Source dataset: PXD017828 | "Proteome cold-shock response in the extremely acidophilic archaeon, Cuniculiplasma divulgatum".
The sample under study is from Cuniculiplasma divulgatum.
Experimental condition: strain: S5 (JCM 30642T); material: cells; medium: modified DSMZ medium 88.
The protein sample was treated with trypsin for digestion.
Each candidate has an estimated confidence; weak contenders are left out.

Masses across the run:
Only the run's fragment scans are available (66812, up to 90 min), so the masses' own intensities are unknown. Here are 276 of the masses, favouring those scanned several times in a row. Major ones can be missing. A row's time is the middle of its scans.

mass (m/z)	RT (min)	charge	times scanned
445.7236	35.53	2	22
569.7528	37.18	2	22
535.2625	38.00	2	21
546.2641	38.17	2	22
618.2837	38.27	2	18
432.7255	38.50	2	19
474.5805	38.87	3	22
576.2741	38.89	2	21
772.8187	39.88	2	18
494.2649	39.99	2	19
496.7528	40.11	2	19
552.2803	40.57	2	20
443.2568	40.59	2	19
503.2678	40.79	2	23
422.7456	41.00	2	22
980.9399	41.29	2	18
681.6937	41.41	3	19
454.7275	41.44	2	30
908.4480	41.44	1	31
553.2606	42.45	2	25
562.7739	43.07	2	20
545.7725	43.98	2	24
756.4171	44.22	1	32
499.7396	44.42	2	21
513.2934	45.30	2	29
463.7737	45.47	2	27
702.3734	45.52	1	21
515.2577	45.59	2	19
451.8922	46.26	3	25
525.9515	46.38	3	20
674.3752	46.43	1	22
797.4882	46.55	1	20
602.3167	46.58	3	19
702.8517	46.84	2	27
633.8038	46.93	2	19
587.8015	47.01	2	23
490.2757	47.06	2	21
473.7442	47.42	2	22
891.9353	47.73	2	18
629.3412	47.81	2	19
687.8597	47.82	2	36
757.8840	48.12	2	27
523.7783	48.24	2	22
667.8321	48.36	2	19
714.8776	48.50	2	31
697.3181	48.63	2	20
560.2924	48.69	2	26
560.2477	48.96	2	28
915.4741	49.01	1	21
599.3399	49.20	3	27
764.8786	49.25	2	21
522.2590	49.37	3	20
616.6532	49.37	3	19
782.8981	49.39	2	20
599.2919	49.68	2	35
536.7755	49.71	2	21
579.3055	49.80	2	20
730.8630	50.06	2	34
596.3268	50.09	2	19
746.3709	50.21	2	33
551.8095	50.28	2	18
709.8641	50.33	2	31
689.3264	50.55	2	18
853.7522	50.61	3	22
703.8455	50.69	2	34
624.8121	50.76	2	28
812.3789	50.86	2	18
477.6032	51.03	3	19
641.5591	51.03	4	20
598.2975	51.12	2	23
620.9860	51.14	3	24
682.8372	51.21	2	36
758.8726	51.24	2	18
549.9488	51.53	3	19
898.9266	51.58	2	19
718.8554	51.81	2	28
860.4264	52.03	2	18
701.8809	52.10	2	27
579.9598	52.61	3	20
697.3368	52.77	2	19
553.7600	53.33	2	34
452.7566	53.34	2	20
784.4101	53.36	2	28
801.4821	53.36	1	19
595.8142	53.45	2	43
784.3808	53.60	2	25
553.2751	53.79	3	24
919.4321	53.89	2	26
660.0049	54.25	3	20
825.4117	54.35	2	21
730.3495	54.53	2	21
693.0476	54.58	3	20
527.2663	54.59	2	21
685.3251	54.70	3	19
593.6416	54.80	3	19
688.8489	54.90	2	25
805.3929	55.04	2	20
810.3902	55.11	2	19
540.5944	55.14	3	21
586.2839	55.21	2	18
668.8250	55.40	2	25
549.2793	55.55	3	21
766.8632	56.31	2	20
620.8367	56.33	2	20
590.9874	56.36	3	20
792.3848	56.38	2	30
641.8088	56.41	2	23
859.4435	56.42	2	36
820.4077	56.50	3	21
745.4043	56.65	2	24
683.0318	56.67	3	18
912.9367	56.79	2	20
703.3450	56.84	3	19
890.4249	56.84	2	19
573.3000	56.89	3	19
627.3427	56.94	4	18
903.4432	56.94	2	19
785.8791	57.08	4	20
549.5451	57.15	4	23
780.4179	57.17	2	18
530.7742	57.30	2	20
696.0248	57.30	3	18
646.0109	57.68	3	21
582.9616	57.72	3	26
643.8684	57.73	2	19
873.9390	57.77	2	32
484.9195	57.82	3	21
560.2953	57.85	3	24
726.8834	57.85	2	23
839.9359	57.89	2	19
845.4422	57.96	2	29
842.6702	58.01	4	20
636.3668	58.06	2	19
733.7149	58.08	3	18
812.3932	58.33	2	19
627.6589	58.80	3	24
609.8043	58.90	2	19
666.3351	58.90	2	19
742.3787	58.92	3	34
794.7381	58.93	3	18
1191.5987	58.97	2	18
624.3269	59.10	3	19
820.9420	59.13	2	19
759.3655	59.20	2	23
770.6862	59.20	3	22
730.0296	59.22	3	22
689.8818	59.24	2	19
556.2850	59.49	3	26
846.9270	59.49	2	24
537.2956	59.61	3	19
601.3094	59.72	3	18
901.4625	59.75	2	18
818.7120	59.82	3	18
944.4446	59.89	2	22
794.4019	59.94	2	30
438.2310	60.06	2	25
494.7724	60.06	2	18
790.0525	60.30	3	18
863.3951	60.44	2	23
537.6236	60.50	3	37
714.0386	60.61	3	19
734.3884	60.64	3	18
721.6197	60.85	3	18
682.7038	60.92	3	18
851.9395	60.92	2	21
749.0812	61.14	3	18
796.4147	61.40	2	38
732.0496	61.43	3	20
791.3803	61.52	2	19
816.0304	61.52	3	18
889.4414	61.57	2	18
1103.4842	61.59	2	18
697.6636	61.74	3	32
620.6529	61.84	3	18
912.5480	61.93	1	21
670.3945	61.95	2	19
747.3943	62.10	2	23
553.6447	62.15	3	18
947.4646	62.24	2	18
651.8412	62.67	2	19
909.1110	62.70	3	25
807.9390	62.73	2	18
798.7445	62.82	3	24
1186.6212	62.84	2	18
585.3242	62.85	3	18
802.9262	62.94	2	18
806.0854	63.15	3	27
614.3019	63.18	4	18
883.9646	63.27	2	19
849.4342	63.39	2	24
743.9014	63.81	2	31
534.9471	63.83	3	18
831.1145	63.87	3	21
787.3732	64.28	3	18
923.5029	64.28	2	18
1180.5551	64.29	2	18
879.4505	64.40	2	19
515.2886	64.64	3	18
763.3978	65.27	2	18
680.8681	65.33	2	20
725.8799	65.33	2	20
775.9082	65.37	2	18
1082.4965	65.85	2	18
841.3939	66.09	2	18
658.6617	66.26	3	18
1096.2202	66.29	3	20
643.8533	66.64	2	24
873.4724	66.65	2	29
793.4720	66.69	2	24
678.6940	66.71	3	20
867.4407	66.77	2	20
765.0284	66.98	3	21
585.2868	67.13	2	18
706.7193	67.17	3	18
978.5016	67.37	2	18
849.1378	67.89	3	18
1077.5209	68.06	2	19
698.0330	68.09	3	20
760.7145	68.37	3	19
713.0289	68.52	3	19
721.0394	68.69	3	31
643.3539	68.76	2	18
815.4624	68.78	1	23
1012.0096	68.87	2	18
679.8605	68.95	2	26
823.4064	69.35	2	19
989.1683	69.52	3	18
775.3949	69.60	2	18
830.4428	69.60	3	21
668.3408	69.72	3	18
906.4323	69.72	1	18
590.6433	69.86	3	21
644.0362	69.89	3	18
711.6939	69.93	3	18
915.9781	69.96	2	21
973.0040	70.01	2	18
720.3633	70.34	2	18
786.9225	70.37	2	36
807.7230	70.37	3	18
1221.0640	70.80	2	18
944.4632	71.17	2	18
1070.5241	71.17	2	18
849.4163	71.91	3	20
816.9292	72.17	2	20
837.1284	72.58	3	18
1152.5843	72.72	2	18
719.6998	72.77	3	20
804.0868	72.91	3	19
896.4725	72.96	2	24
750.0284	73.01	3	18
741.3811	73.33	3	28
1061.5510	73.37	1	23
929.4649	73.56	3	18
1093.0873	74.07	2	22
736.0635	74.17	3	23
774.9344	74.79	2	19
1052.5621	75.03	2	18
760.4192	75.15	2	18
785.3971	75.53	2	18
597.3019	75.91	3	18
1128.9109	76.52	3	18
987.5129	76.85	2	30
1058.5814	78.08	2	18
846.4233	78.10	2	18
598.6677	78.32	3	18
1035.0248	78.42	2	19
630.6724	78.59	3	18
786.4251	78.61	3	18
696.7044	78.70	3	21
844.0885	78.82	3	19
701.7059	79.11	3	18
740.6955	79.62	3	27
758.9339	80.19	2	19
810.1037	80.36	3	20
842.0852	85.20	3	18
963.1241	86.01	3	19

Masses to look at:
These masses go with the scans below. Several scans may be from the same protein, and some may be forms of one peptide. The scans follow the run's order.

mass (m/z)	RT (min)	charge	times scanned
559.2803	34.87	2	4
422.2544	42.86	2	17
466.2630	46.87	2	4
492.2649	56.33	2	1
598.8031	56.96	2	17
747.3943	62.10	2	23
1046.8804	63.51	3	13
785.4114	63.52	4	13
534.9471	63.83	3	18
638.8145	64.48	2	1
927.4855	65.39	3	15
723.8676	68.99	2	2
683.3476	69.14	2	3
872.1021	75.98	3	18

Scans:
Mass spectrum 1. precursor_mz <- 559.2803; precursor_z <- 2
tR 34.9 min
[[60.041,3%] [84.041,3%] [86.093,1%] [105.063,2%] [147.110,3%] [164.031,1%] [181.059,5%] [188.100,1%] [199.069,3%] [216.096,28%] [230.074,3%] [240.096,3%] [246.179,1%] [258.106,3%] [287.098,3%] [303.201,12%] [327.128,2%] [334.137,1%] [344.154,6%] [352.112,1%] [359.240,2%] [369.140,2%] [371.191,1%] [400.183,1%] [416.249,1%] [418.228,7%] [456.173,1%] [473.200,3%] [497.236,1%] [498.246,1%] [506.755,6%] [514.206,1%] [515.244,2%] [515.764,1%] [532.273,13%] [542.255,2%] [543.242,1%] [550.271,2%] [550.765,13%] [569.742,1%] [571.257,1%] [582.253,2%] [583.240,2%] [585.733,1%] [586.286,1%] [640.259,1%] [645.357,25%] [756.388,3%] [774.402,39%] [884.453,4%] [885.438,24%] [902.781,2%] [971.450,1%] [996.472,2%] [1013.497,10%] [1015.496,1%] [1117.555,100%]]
Fragment matches:
mz,ion
1117.555,precursor
774.402,y7
216.096,b2
645.357,y6
885.438,y8-NH3
550.765,precursor-NH3^2
532.273,y5
303.201,y3
1013.497,y9-NH3
418.228,y4
506.755,y9-H2O^2
344.154,b3
884.453,y8-H2O
147.110,y1
199.069,b2-NH3
473.200,b4
287.098,int. NDG
756.388,y7-H2O
327.128,b3-NH3
550.271,precursor-H2O^2
515.244,y5-NH3
971.450,b9
188.100,a2
400.183,int. LNDG
515.764,y9^2
246.179,y2
586.286,b5
371.191,int. QEL
456.173,b4-NH3
Matches: {"SQQELNDGVK": "confident, 99%"}
Protein: Succinate--CoA ligase [ADP-forming] subunit beta (sucC, A0A1N5VES4)

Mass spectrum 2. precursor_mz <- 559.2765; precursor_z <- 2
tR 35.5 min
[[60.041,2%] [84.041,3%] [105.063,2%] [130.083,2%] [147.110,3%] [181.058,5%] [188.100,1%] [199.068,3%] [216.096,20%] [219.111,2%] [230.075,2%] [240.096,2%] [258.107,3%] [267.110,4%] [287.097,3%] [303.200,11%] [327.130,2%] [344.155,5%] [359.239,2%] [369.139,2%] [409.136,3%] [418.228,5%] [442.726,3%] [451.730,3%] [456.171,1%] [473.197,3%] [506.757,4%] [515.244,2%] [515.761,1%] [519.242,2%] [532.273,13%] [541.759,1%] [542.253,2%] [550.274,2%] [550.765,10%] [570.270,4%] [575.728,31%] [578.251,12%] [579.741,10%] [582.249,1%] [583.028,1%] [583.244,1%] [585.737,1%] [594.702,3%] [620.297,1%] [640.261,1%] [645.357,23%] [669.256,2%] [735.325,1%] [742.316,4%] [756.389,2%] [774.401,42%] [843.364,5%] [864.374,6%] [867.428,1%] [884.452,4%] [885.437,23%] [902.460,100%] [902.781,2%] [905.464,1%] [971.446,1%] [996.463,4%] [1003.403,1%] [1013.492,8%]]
Same precursor as scan 1. The peaks in common include scan 1's b9, y1, y3, y4, y5, y6, y7 and y9^2.
Fragment matches:
mz,ion
902.460,y8
774.401,y7
885.437,y8-NH3
645.357,y6
216.096,b2
532.273,y5
303.200,y3
550.765,precursor-NH3^2
1013.492,y9-NH3
418.228,y4
344.155,b3
506.757,y9-H2O^2
884.452,y8-H2O
451.730,y8^2
199.068,b2-NH3
147.110,y1
442.726,y8-H2O^2
473.197,b4
287.097,int. NDG
258.107,int. QE
240.096,int. QE-H2O
756.389,y7-H2O
550.274,precursor-H2O^2
230.075,int. ND
515.244,y5-NH3
327.130,b3-NH3
456.171,b4-NH3
515.761,y9^2
971.446,b9
188.100,a2
Matches: {"SQQELNDGVK": "confident, 99%"}
Protein: Succinate--CoA ligase [ADP-forming] subunit beta (sucC, A0A1N5VES4)

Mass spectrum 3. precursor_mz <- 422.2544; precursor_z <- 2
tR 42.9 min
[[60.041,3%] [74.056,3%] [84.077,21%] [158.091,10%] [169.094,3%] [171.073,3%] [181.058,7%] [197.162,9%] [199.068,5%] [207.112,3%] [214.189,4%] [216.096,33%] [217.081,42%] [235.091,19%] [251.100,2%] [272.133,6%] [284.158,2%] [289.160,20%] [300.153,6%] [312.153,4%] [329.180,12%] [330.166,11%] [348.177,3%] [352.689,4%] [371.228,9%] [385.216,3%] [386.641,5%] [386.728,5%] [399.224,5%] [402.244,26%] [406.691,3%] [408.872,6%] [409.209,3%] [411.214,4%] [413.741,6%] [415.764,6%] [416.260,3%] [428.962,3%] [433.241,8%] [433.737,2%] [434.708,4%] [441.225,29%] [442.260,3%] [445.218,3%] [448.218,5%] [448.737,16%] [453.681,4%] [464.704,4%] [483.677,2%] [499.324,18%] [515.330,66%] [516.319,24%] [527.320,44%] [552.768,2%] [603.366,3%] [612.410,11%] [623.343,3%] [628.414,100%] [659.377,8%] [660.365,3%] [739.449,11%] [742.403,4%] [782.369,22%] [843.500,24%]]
Fragment matches:
mz,ion
628.414,y6
515.330,y5
216.096,b2
402.244,y4
843.500,precursor
289.160,y3
329.180,b3
739.449,y7-NH3
158.091,y1-NH3
272.133,y3-NH3
413.741,precursor-NH3^2
199.068,b2-NH3
312.153,b3-NH3
385.216,y4-NH3
442.260,b4
Matches: {"SQILLGGR": "confident, 99%"}
Protein: Succinate--CoA ligase [ADP-forming] subunit beta (sucC, A0A1N5VES4)

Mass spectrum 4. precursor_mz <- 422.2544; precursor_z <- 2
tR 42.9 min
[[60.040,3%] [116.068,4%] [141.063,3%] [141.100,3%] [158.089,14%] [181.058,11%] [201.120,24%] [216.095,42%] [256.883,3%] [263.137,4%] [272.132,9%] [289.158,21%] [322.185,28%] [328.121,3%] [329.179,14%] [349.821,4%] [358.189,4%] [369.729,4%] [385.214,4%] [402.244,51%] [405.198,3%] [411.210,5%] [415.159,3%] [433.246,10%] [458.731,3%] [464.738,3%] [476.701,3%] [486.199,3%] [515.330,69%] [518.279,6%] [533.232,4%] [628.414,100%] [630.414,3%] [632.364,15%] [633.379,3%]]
Same precursor as scan 3 and at about the same time. Shared peaks include scan 3's b2, b3, y3, y4, y5 and y6.
Fragment matches:
mz,ion
628.414,y6
515.330,y5
402.244,y4
216.095,b2
289.158,y3
329.179,b3
158.089,y1-NH3
272.132,y3-NH3
385.214,y4-NH3
Matches: {"SQILLGGR": "confident, 99%"}
Protein: Succinate--CoA ligase [ADP-forming] subunit beta (sucC, A0A1N5VES4)

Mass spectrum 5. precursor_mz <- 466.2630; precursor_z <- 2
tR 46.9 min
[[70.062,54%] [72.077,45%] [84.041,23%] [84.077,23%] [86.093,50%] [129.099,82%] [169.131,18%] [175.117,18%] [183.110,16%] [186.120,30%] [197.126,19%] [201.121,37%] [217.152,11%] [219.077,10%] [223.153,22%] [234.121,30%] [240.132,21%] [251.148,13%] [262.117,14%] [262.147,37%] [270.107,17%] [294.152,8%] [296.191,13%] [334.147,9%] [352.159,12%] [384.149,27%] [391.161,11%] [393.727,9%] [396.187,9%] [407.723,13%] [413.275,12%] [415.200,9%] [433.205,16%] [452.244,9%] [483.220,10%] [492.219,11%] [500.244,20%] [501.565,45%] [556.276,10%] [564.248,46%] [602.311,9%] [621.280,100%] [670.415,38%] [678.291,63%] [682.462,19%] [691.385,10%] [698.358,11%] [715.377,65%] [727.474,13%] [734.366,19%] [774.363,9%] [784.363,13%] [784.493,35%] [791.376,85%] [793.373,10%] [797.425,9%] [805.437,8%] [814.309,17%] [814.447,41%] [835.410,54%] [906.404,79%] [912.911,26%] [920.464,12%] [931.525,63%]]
Fragment matches:
mz,ion
715.377,b6
931.525,precursor
814.447,b7
670.415,y6
234.121,a2
262.117,b2
407.723,b7^2
413.275,y4
217.152,y2
391.161,b3
698.358,b6-NH3
797.425,b7-NH3
Matches: {"NFEKPVVV": "fairly confident, 95%"}
Protein: Succinate--CoA ligase [ADP-forming] subunit beta (sucC, A0A1N5VES4)

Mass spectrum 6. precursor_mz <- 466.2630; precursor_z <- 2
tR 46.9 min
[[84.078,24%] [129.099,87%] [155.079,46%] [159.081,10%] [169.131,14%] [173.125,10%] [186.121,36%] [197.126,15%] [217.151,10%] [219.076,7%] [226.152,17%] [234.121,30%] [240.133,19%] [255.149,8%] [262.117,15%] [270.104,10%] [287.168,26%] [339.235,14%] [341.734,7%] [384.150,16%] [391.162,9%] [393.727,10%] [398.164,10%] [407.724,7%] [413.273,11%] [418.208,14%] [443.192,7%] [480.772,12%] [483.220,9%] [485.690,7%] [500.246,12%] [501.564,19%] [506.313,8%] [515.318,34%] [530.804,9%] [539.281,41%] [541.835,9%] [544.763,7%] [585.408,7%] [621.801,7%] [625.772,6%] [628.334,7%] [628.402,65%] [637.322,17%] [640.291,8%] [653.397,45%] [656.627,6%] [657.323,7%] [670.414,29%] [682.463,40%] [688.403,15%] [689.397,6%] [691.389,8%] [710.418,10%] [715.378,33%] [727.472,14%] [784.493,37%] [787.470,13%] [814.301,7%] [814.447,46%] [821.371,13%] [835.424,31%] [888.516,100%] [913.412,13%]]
Same precursor as scan 5 and at about the same time. Shared peaks include that scan's b2, b3, b6, b7, b7^2, y2, y4 and y6.
Fragment matches:
mz,ion
814.447,b7
653.397,y6-NH3
715.378,b6
234.121,a2
670.414,y6
262.117,b2
413.273,y4
217.151,y2
391.162,b3
407.724,b7^2
Matches: {"NFEKPVVV": "fairly confident, 95%"}
Protein: Succinate--CoA ligase [ADP-forming] subunit beta (sucC, A0A1N5VES4)

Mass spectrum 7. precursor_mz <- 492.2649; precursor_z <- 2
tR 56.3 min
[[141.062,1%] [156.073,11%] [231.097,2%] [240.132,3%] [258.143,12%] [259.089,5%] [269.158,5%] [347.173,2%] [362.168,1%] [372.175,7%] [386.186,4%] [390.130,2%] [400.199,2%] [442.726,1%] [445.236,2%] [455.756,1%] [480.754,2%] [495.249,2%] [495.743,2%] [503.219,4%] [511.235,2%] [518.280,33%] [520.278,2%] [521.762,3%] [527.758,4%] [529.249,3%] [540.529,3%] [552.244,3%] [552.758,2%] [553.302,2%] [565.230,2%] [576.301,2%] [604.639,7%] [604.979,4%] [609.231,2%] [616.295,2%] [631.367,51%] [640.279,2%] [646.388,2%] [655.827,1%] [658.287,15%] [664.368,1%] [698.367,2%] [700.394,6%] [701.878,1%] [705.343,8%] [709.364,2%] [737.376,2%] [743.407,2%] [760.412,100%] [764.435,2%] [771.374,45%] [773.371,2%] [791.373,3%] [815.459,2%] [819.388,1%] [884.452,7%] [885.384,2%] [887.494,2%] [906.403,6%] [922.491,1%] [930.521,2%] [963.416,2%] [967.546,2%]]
Fragment matches:
mz,ion
771.374,y6
658.287,y5
372.175,int. IEE
884.452,y7
269.158,y2
386.186,y6^2
529.249,y4
640.279,y5-H2O
400.199,y3
511.235,y4-H2O
390.130,int. EEM
442.726,y7^2
Matches: {"VLIEEMIH": "confident, 99%"}
Protein: Succinate--CoA ligase [ADP-forming] subunit beta (sucC, A0A1N5VES4)

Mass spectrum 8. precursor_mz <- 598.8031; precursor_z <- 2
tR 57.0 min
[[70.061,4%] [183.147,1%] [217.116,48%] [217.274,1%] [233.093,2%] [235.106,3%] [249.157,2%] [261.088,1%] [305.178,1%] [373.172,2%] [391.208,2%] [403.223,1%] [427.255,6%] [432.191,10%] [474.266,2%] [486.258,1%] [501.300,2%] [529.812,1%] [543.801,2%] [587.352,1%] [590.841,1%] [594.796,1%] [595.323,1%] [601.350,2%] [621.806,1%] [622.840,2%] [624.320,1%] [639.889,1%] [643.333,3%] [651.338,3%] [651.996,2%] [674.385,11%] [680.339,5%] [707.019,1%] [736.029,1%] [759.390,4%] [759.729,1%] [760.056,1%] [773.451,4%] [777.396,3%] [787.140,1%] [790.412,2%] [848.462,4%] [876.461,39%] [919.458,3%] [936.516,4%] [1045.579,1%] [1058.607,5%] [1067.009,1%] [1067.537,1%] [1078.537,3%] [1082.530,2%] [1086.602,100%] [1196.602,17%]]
Fragment matches:
mz,ion
1196.602,precursor
674.385,y6
773.451,y7
936.516,y8
474.266,y4
233.093,a2
261.088,b2
403.223,y3
587.352,y5
1067.537,y9
Matches: {"EMYVSIALDR": "fairly confident, 90%"}
Protein: Succinate--CoA ligase [ADP-forming] subunit beta (sucC, A0A1N5VES4)

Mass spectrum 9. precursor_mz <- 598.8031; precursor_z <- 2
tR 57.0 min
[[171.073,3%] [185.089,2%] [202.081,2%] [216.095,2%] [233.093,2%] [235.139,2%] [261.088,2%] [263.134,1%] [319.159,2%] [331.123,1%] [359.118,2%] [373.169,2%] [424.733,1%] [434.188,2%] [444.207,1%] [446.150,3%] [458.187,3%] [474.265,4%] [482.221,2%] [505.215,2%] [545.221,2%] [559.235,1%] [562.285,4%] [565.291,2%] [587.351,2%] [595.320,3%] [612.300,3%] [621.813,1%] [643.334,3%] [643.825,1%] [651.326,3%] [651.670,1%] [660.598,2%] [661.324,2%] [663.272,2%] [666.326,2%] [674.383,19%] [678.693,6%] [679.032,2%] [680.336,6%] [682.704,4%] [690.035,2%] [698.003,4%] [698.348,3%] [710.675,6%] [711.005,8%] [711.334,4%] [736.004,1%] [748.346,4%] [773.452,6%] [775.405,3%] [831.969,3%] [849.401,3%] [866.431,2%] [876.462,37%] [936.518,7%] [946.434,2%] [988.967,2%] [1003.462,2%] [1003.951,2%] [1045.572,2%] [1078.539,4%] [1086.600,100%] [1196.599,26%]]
The same precursor as scan 8 and at about the same time. The peaks in common include that scan's b2, y4, y5, y6, y7 and y8.
Fragment matches:
mz,ion
1196.599,precursor
674.383,y6
936.518,y8
773.452,y7
474.265,y4
233.093,a2
261.088,b2
587.351,y5
505.215,b4-H2O
Matches: {"EMYVSIALDR": "fairly confident, 90%"}
Protein: Succinate--CoA ligase [ADP-forming] subunit beta (sucC, A0A1N5VES4)

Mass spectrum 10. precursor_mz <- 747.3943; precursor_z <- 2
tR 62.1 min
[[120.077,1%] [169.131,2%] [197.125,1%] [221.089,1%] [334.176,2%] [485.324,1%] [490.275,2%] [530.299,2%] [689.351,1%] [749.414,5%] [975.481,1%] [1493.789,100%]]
Fragment matches:
mz,ion
1493.789,precursor
530.299,b5
334.176,b3
221.089,b2
Matches: {"YGIPVPESYLVEK": "fairly confident, 90%"}
Protein: Succinate--CoA ligase [ADP-forming] subunit beta (sucC, A0A1N5VES4)

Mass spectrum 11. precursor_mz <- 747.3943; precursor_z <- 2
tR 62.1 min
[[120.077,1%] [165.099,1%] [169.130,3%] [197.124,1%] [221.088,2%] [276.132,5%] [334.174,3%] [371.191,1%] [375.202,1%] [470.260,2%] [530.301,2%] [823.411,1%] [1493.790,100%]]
The same precursor as scan 10 and at about the same time. The peaks in common include scan 10's b2, b3 and b5.
Fragment matches:
mz,ion
1493.790,precursor
334.174,b3
221.088,b2
530.301,b5
Matches: {"YGIPVPESYLVEK": "fairly confident, 90%"}
Protein: Succinate--CoA ligase [ADP-forming] subunit beta (sucC, A0A1N5VES4)

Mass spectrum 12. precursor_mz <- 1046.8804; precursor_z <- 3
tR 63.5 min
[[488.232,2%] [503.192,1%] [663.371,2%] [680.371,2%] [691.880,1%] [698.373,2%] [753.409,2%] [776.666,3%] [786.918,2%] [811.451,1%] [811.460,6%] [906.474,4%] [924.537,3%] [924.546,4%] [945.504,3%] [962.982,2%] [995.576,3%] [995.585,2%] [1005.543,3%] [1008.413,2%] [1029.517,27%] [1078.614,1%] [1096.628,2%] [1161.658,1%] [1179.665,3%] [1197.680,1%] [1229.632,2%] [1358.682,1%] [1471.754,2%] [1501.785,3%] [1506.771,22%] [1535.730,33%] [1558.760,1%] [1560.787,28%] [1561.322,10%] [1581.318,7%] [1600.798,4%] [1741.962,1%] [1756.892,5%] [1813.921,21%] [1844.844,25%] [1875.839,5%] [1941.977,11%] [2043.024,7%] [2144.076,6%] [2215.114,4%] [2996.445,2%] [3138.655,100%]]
Fragment matches:
mz,ion
3138.655,precursor
1029.517,y8
1813.921,y16
1941.977,y17
2043.024,y18
2144.076,y19
811.460,b7
1756.892,y15
1600.798,y13
2215.114,y20
1179.665,b11-H2O
924.537,b8
995.576,b9
1229.632,y10
1096.628,b10
698.373,b6
1471.754,y12
663.371,b12^2
962.982,y17-NH3^2
488.232,b4
680.371,y5
1078.614,b10-H2O
1358.682,y11
691.880,b13^2
1197.680,b11
Matches: {"TEKEPILIATTQGGVEIESIPHDQLYTR": "confident, 99%"}
Protein: Succinate--CoA ligase [ADP-forming] subunit beta (sucC, A0A1N5VES4)

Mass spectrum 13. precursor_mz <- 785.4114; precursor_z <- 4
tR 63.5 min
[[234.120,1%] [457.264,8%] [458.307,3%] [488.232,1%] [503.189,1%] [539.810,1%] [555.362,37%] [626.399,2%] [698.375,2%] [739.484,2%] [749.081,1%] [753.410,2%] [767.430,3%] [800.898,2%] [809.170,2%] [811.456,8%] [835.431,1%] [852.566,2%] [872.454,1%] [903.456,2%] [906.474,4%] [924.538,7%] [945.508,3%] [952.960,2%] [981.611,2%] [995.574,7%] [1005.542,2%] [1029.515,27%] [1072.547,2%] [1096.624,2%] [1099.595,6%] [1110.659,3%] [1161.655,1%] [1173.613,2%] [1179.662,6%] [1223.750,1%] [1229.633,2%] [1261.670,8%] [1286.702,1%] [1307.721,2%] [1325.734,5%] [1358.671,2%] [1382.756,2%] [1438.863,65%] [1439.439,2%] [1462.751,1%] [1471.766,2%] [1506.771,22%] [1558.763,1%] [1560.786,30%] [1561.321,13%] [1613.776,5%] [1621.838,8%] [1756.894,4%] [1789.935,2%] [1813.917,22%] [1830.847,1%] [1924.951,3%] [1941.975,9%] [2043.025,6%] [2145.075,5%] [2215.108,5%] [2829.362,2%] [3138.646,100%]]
The same neutral mass as scan 12, in a different charge state and at about the same time. Recurring here: that scan's y10, y11, y12, y15, y16, y17, y18 and y20.
Fragment matches:
mz,ion
3138.646,precursor
1029.515,y8
1813.917,y16
1941.975,y17
811.456,b7
924.538,b8
995.574,b9
2043.025,y18
1179.662,b11-H2O
1325.734,b12
2215.108,y20
1756.894,y15
1924.951,y17-NH3
1096.624,b10
1229.633,y10
1382.756,b13
1358.671,y11
1072.547,y19^2
800.898,y13^2
698.375,b6
1307.721,b12-H2O
1471.766,y12
539.810,b10-H2O^2
488.232,b4
Matches: {"TEKEPILIATTQGGVEIESIPHDQLYTR": "confident, 99%"}
Protein: Succinate--CoA ligase [ADP-forming] subunit beta (sucC, A0A1N5VES4)

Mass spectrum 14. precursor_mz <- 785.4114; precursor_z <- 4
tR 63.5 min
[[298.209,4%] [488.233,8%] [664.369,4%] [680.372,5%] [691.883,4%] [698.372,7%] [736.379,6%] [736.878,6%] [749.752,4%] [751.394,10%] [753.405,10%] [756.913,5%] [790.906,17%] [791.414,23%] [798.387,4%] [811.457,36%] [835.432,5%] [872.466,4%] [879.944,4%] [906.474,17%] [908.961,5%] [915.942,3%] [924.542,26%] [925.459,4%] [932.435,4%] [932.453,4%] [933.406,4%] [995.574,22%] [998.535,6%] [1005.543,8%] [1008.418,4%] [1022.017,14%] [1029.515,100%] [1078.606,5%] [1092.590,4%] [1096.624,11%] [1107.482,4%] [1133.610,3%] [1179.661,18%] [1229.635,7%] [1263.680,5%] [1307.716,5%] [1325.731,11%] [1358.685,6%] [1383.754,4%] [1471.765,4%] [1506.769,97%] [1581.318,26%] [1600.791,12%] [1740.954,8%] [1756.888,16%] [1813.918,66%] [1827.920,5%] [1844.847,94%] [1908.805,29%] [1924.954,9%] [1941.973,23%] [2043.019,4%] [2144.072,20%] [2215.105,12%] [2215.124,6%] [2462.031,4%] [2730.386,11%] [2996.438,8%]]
The same precursor as scan 13 and at about the same time. Recurring here: that scan's y10, y11, y12, y15, y16, y17, y18 and y20.
Fragment matches:
mz,ion
1029.515,y8
1813.918,y16
811.457,b7
924.542,b8
1941.973,y17
995.574,b9
2144.072,y19
1179.661,b11-H2O
1756.888,y15
1022.017,y18^2
2215.105,y20
1600.791,y13
1096.624,b10
1325.731,b12
1924.954,y17-NH3
488.233,b4
1229.635,y10
698.372,b6
736.878,y12^2 isotope
736.379,y12^2
1358.685,y11
1078.606,b10-H2O
680.372,y5
1307.716,b12-H2O
932.453,y7
691.883,b13^2
2043.019,y18
1471.765,y12
Matches: {"TEKEPILIATTQGGVEIESIPHDQLYTR": "confident, 99%"}
Protein: Succinate--CoA ligase [ADP-forming] subunit beta (sucC, A0A1N5VES4)

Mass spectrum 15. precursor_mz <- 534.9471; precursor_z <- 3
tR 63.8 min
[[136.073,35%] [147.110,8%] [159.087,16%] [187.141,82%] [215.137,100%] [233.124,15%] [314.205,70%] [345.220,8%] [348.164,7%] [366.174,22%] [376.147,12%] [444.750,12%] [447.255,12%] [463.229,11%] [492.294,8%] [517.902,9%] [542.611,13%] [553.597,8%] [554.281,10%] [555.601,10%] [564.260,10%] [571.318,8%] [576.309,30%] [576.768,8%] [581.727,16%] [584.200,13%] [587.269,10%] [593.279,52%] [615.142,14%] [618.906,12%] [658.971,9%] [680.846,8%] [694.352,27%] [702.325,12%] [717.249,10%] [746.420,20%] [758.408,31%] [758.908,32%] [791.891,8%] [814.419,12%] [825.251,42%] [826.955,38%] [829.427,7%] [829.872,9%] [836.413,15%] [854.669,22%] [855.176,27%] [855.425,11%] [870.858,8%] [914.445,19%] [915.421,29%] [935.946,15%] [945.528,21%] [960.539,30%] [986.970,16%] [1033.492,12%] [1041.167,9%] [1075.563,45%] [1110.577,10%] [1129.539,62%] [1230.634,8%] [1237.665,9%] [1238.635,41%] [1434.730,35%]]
Fragment matches:
mz,ion
136.073,immonium Y
576.309,b5
694.352,y6
366.174,b3
746.420,b7
914.445,y8
463.229,b4
1237.665,y11
492.294,y4
345.220,y3
348.164,b3-H2O
Matches: {"HIDPILGYSDFIGR": "fairly confident, 90%"}
Protein: Succinate--CoA ligase [ADP-forming] subunit beta (sucC, A0A1N5VES4)

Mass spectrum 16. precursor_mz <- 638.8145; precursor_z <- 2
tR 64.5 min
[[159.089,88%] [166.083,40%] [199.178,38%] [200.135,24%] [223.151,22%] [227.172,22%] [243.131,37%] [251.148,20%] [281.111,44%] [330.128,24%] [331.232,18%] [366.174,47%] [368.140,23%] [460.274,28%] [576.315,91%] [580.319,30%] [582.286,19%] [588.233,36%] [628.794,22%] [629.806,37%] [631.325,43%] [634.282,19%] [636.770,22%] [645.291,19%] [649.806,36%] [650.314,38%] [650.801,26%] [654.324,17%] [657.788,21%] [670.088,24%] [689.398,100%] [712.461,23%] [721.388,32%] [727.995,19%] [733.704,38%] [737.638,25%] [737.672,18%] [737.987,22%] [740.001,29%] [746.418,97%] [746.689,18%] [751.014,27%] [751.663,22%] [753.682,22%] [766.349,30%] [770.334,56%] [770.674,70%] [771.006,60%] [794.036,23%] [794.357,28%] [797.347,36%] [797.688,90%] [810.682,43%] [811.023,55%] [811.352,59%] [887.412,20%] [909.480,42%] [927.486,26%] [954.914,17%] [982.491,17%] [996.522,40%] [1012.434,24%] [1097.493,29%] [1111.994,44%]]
Compared with scan 15, the neutral mass is about 326.21 Da lighter. Shared peaks include that scan's b3, b5 and b7. Moved by the same mass: scan 15's y4 to 166.083 (y1 here), y6 to 368.140 (y3 here), y8 to 588.233 (y5 here).
Fragment matches:
mz,ion
689.398,b6
746.418,b7
576.315,b5
366.174,b3
281.111,y2
909.480,b8
166.083,y1
996.522,b9
629.806,precursor-H2O^2
588.233,y5
368.140,y3
223.151,a2
251.148,b2
Matches: {"HIDPILGYSDF": "confident, 99%"}
Protein: Succinate--CoA ligase [ADP-forming] subunit beta (sucC, A0A1N5VES4)

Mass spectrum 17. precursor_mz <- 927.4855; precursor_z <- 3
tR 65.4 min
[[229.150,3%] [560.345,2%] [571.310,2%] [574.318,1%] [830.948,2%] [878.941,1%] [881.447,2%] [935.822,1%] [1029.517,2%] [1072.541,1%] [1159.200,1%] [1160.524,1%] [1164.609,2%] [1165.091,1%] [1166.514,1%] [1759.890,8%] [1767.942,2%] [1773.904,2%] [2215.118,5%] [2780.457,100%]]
Compared with scan 13, the neutral mass is about 358.18 Da lighter. Recurring here: that scan's y8, y19^2 and y20.
Fragment matches:
mz,ion
2780.457,precursor
2215.118,y20
1164.609,y21^2
1029.517,y8
878.941,y15^2
1072.541,y19^2
Matches: {"EPILIATTQGGVEIESIPHDQLYTR": "tentative, 60%"}
Protein: Succinate--CoA ligase [ADP-forming] subunit beta (sucC, A0A1N5VES4), if the peptide is right

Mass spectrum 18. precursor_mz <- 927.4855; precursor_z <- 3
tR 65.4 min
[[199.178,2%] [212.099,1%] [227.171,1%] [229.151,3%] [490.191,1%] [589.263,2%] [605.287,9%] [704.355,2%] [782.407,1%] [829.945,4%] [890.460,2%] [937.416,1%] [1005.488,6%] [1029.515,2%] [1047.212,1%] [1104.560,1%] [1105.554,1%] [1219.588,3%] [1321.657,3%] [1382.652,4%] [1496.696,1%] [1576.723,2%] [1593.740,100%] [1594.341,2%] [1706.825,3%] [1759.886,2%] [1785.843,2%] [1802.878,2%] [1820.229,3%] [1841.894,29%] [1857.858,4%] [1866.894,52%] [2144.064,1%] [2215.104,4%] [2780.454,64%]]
Relative to scan 14, this peptide measures about 358.18 Da lighter. Recurring here: that scan's y8, y19 and y20.
Fragment matches:
mz,ion
2780.454,precursor
2215.104,y20
1029.515,y8
2144.064,y19
Matches: {"EPILIATTQGGVEIESIPHDQLYTR": "tentative, 60%"}
Protein: Succinate--CoA ligase [ADP-forming] subunit beta (sucC, A0A1N5VES4), if the peptide is right

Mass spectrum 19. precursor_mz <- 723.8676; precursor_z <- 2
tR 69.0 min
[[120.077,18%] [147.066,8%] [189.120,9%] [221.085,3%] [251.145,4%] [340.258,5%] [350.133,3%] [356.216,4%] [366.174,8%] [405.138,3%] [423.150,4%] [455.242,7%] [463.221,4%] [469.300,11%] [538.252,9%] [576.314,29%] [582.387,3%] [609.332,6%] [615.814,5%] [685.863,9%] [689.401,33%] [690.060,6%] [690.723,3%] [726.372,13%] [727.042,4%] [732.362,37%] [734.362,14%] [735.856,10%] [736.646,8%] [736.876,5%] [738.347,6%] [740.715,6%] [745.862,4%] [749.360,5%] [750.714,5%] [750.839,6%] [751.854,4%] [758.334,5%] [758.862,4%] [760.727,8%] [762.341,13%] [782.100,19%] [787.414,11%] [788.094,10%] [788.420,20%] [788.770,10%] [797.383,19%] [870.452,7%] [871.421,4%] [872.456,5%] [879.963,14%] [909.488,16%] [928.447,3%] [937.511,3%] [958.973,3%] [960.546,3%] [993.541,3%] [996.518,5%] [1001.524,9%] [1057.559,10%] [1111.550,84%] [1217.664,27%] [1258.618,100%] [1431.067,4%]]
Against scan 15, this peptide measures about 156.10 Da lighter. The peaks in common include scan 15's b3, b4 and b5. Shifted by that mass: scan 15's y3 to 189.120 (y2 here), y6 to 538.252 (y5 here), y8 to 758.334 (y7 here).
Fragment matches:
mz,ion
1258.618,b11
1111.550,b10
689.401,b6
576.314,b5
909.488,b8
189.120,y2
538.252,y5
366.174,b3
455.242,b8^2
996.518,b9
758.334,y7
871.421,y8
423.150,int. GYSD
463.221,b4
350.133,int. SDF
Matches: {"HIDPILGYSDFIG": "confident, 99%"}
Protein: Succinate--CoA ligase [ADP-forming] subunit beta (sucC, A0A1N5VES4)

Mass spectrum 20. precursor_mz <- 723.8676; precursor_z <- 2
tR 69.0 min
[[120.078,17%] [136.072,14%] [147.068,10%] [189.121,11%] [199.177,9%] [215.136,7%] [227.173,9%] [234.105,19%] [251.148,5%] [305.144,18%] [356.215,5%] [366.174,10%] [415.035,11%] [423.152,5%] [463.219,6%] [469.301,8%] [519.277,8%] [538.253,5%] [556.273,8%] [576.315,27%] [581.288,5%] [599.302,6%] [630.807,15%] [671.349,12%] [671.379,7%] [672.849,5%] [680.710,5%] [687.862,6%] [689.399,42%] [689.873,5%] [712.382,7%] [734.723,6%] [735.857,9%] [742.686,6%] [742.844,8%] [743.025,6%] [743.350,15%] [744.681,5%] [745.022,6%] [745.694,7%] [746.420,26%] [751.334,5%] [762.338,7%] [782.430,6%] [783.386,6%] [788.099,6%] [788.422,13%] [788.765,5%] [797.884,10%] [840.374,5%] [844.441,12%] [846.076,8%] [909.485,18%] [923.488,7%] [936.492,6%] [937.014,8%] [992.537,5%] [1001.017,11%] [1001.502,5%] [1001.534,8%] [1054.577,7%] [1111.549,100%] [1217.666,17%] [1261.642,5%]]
Same precursor as scan 19 and at about the same time. Recurring here: scan 19's b3, b5, b6, b8, b10, y2 and y5.
Fragment matches:
mz,ion
1111.549,b10
689.399,b6
576.315,b5
746.420,b7
909.485,b8
189.121,y2
366.174,b3
556.273,b10^2
671.379,b6-H2O
463.219,int. SDFI
423.152,int. GYSD
538.253,y5
251.148,b2
Matches: {"HIDPILGYSDFIG": "confident, 99%"}
Protein: Succinate--CoA ligase [ADP-forming] subunit beta (sucC, A0A1N5VES4)

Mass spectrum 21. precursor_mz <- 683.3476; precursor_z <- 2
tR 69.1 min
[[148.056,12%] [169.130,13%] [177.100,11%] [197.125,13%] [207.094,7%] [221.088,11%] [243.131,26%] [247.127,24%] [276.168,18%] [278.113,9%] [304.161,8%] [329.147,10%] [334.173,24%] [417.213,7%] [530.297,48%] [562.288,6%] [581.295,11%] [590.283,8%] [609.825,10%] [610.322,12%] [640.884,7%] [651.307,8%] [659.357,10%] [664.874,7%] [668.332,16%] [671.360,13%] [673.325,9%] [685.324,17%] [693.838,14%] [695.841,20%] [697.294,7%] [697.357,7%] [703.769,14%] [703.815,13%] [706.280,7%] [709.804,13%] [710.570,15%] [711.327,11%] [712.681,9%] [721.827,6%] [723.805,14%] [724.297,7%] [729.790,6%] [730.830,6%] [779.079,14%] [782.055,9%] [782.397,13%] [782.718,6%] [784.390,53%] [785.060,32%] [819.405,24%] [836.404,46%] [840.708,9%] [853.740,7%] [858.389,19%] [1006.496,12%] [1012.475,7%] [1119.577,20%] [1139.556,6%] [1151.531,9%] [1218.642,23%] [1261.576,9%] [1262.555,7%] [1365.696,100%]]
Against scan 10, this peptide measures about 128.09 Da lighter. Shared peaks include that scan's b2, b3 and b5.
Fragment matches:
mz,ion
1365.696,precursor
530.297,b5
836.404,y7
247.127,y2
334.173,b3
1218.642,b11
1119.577,b10
1006.496,b9
221.088,b2
590.283,int. PESYL
Matches: {"YGIPVPESYLVE": "confident, 99%"}
Protein: Succinate--CoA ligase [ADP-forming] subunit beta (sucC, A0A1N5VES4)

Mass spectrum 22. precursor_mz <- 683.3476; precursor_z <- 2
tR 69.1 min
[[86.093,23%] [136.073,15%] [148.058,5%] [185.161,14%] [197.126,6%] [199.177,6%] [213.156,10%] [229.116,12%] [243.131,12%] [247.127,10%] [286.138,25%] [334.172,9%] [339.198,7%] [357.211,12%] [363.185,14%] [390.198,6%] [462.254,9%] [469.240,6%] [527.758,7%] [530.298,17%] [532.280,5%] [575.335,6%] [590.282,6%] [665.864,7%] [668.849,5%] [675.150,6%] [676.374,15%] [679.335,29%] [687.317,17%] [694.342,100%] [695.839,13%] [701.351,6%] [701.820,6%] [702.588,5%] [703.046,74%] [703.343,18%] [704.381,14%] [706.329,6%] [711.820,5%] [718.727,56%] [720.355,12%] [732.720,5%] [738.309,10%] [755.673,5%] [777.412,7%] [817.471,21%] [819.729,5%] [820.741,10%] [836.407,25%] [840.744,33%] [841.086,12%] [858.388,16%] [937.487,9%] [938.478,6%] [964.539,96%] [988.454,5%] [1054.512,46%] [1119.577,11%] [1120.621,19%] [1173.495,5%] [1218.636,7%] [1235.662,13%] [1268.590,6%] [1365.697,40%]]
Fragment matches:
mz,ion
1365.697,precursor
836.407,y7
530.298,b5
229.116,y2-H2O
1119.577,b10
247.127,y2
334.172,b3
1218.636,b11
148.058,y1
Matches: {"YGIPVPESYLVE": "tentative, 45%"}
Protein: Succinate--CoA ligase [ADP-forming] subunit beta (sucC, A0A1N5VES4), if the peptide is right

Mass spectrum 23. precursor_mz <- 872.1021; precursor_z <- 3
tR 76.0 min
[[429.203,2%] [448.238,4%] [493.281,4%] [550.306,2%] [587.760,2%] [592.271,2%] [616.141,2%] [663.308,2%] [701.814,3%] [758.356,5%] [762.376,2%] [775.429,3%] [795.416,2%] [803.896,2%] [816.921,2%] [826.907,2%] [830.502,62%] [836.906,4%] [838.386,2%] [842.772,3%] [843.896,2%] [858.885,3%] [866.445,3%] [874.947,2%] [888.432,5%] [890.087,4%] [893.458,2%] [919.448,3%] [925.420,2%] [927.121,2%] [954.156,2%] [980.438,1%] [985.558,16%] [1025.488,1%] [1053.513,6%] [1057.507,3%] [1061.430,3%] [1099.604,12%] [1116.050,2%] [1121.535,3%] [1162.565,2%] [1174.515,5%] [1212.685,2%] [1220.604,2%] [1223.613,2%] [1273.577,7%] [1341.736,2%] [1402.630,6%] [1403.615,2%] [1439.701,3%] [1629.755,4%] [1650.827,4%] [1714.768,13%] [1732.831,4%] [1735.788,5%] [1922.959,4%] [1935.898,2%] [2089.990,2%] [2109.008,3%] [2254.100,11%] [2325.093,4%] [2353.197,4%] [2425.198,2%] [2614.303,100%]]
Fragment matches:
mz,ion
2614.303,precursor
985.558,y9
1099.604,y10
1273.577,b10
1402.630,b11
1174.515,b9
1629.755,b13
493.281,y9^2
866.445,precursor-NH3^3
775.429,y7
1061.430,b8
1341.736,y12
1212.685,y11
550.306,y10^2
Matches: {"IWVEEDC[+57.0215]ELVEINPLVITEEGK": "fairly confident, 90%"}
Protein: Succinate--CoA ligase [ADP-forming] subunit beta (sucC, A0A1N5VES4)

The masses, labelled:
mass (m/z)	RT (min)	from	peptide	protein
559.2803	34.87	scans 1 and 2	SQQELNDGVK	sucC
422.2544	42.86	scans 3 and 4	SQILLGGR	sucC
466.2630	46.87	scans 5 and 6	NFEKPVVV	sucC
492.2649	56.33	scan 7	VLIEEMIH	sucC
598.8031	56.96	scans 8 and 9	EMYVSIALDR	sucC
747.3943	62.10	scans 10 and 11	YGIPVPESYLVEK	sucC
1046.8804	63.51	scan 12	TEKEPILIATTQGGVEIESIPHDQLYTR	sucC
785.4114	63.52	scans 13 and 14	TEKEPILIATTQGGVEIESIPHDQLYTR	sucC
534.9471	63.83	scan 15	HIDPILGYSDFIGR	sucC
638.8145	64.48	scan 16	HIDPILGYSDF	sucC
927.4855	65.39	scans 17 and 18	EPILIATTQGGVEIESIPHDQLYTR (uncertain)	sucC, if the peptide is right
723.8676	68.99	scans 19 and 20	HIDPILGYSDFIG	sucC
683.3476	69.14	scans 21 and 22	YGIPVPESYLVE	sucC
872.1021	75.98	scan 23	IWVEEDC[+57.0215]ELVEINPLVITEEGK	sucC

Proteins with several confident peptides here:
- Scans 1, 2, 3, 4, 5, 6, 7, 8, 9, 10, 11, 12, 13, 14, 15, 16, 19, 20, 21 and 23: 12 peptides of Succinate--CoA ligase [ADP-forming] subunit beta (sucC, A0A1N5VES4). These scans cover residues 15-27, 33-40, 42-49, 60-69, 84-91, 95-146 and 172-193 of its 368 residues. Scans 17, 18 and 22 may belong here too.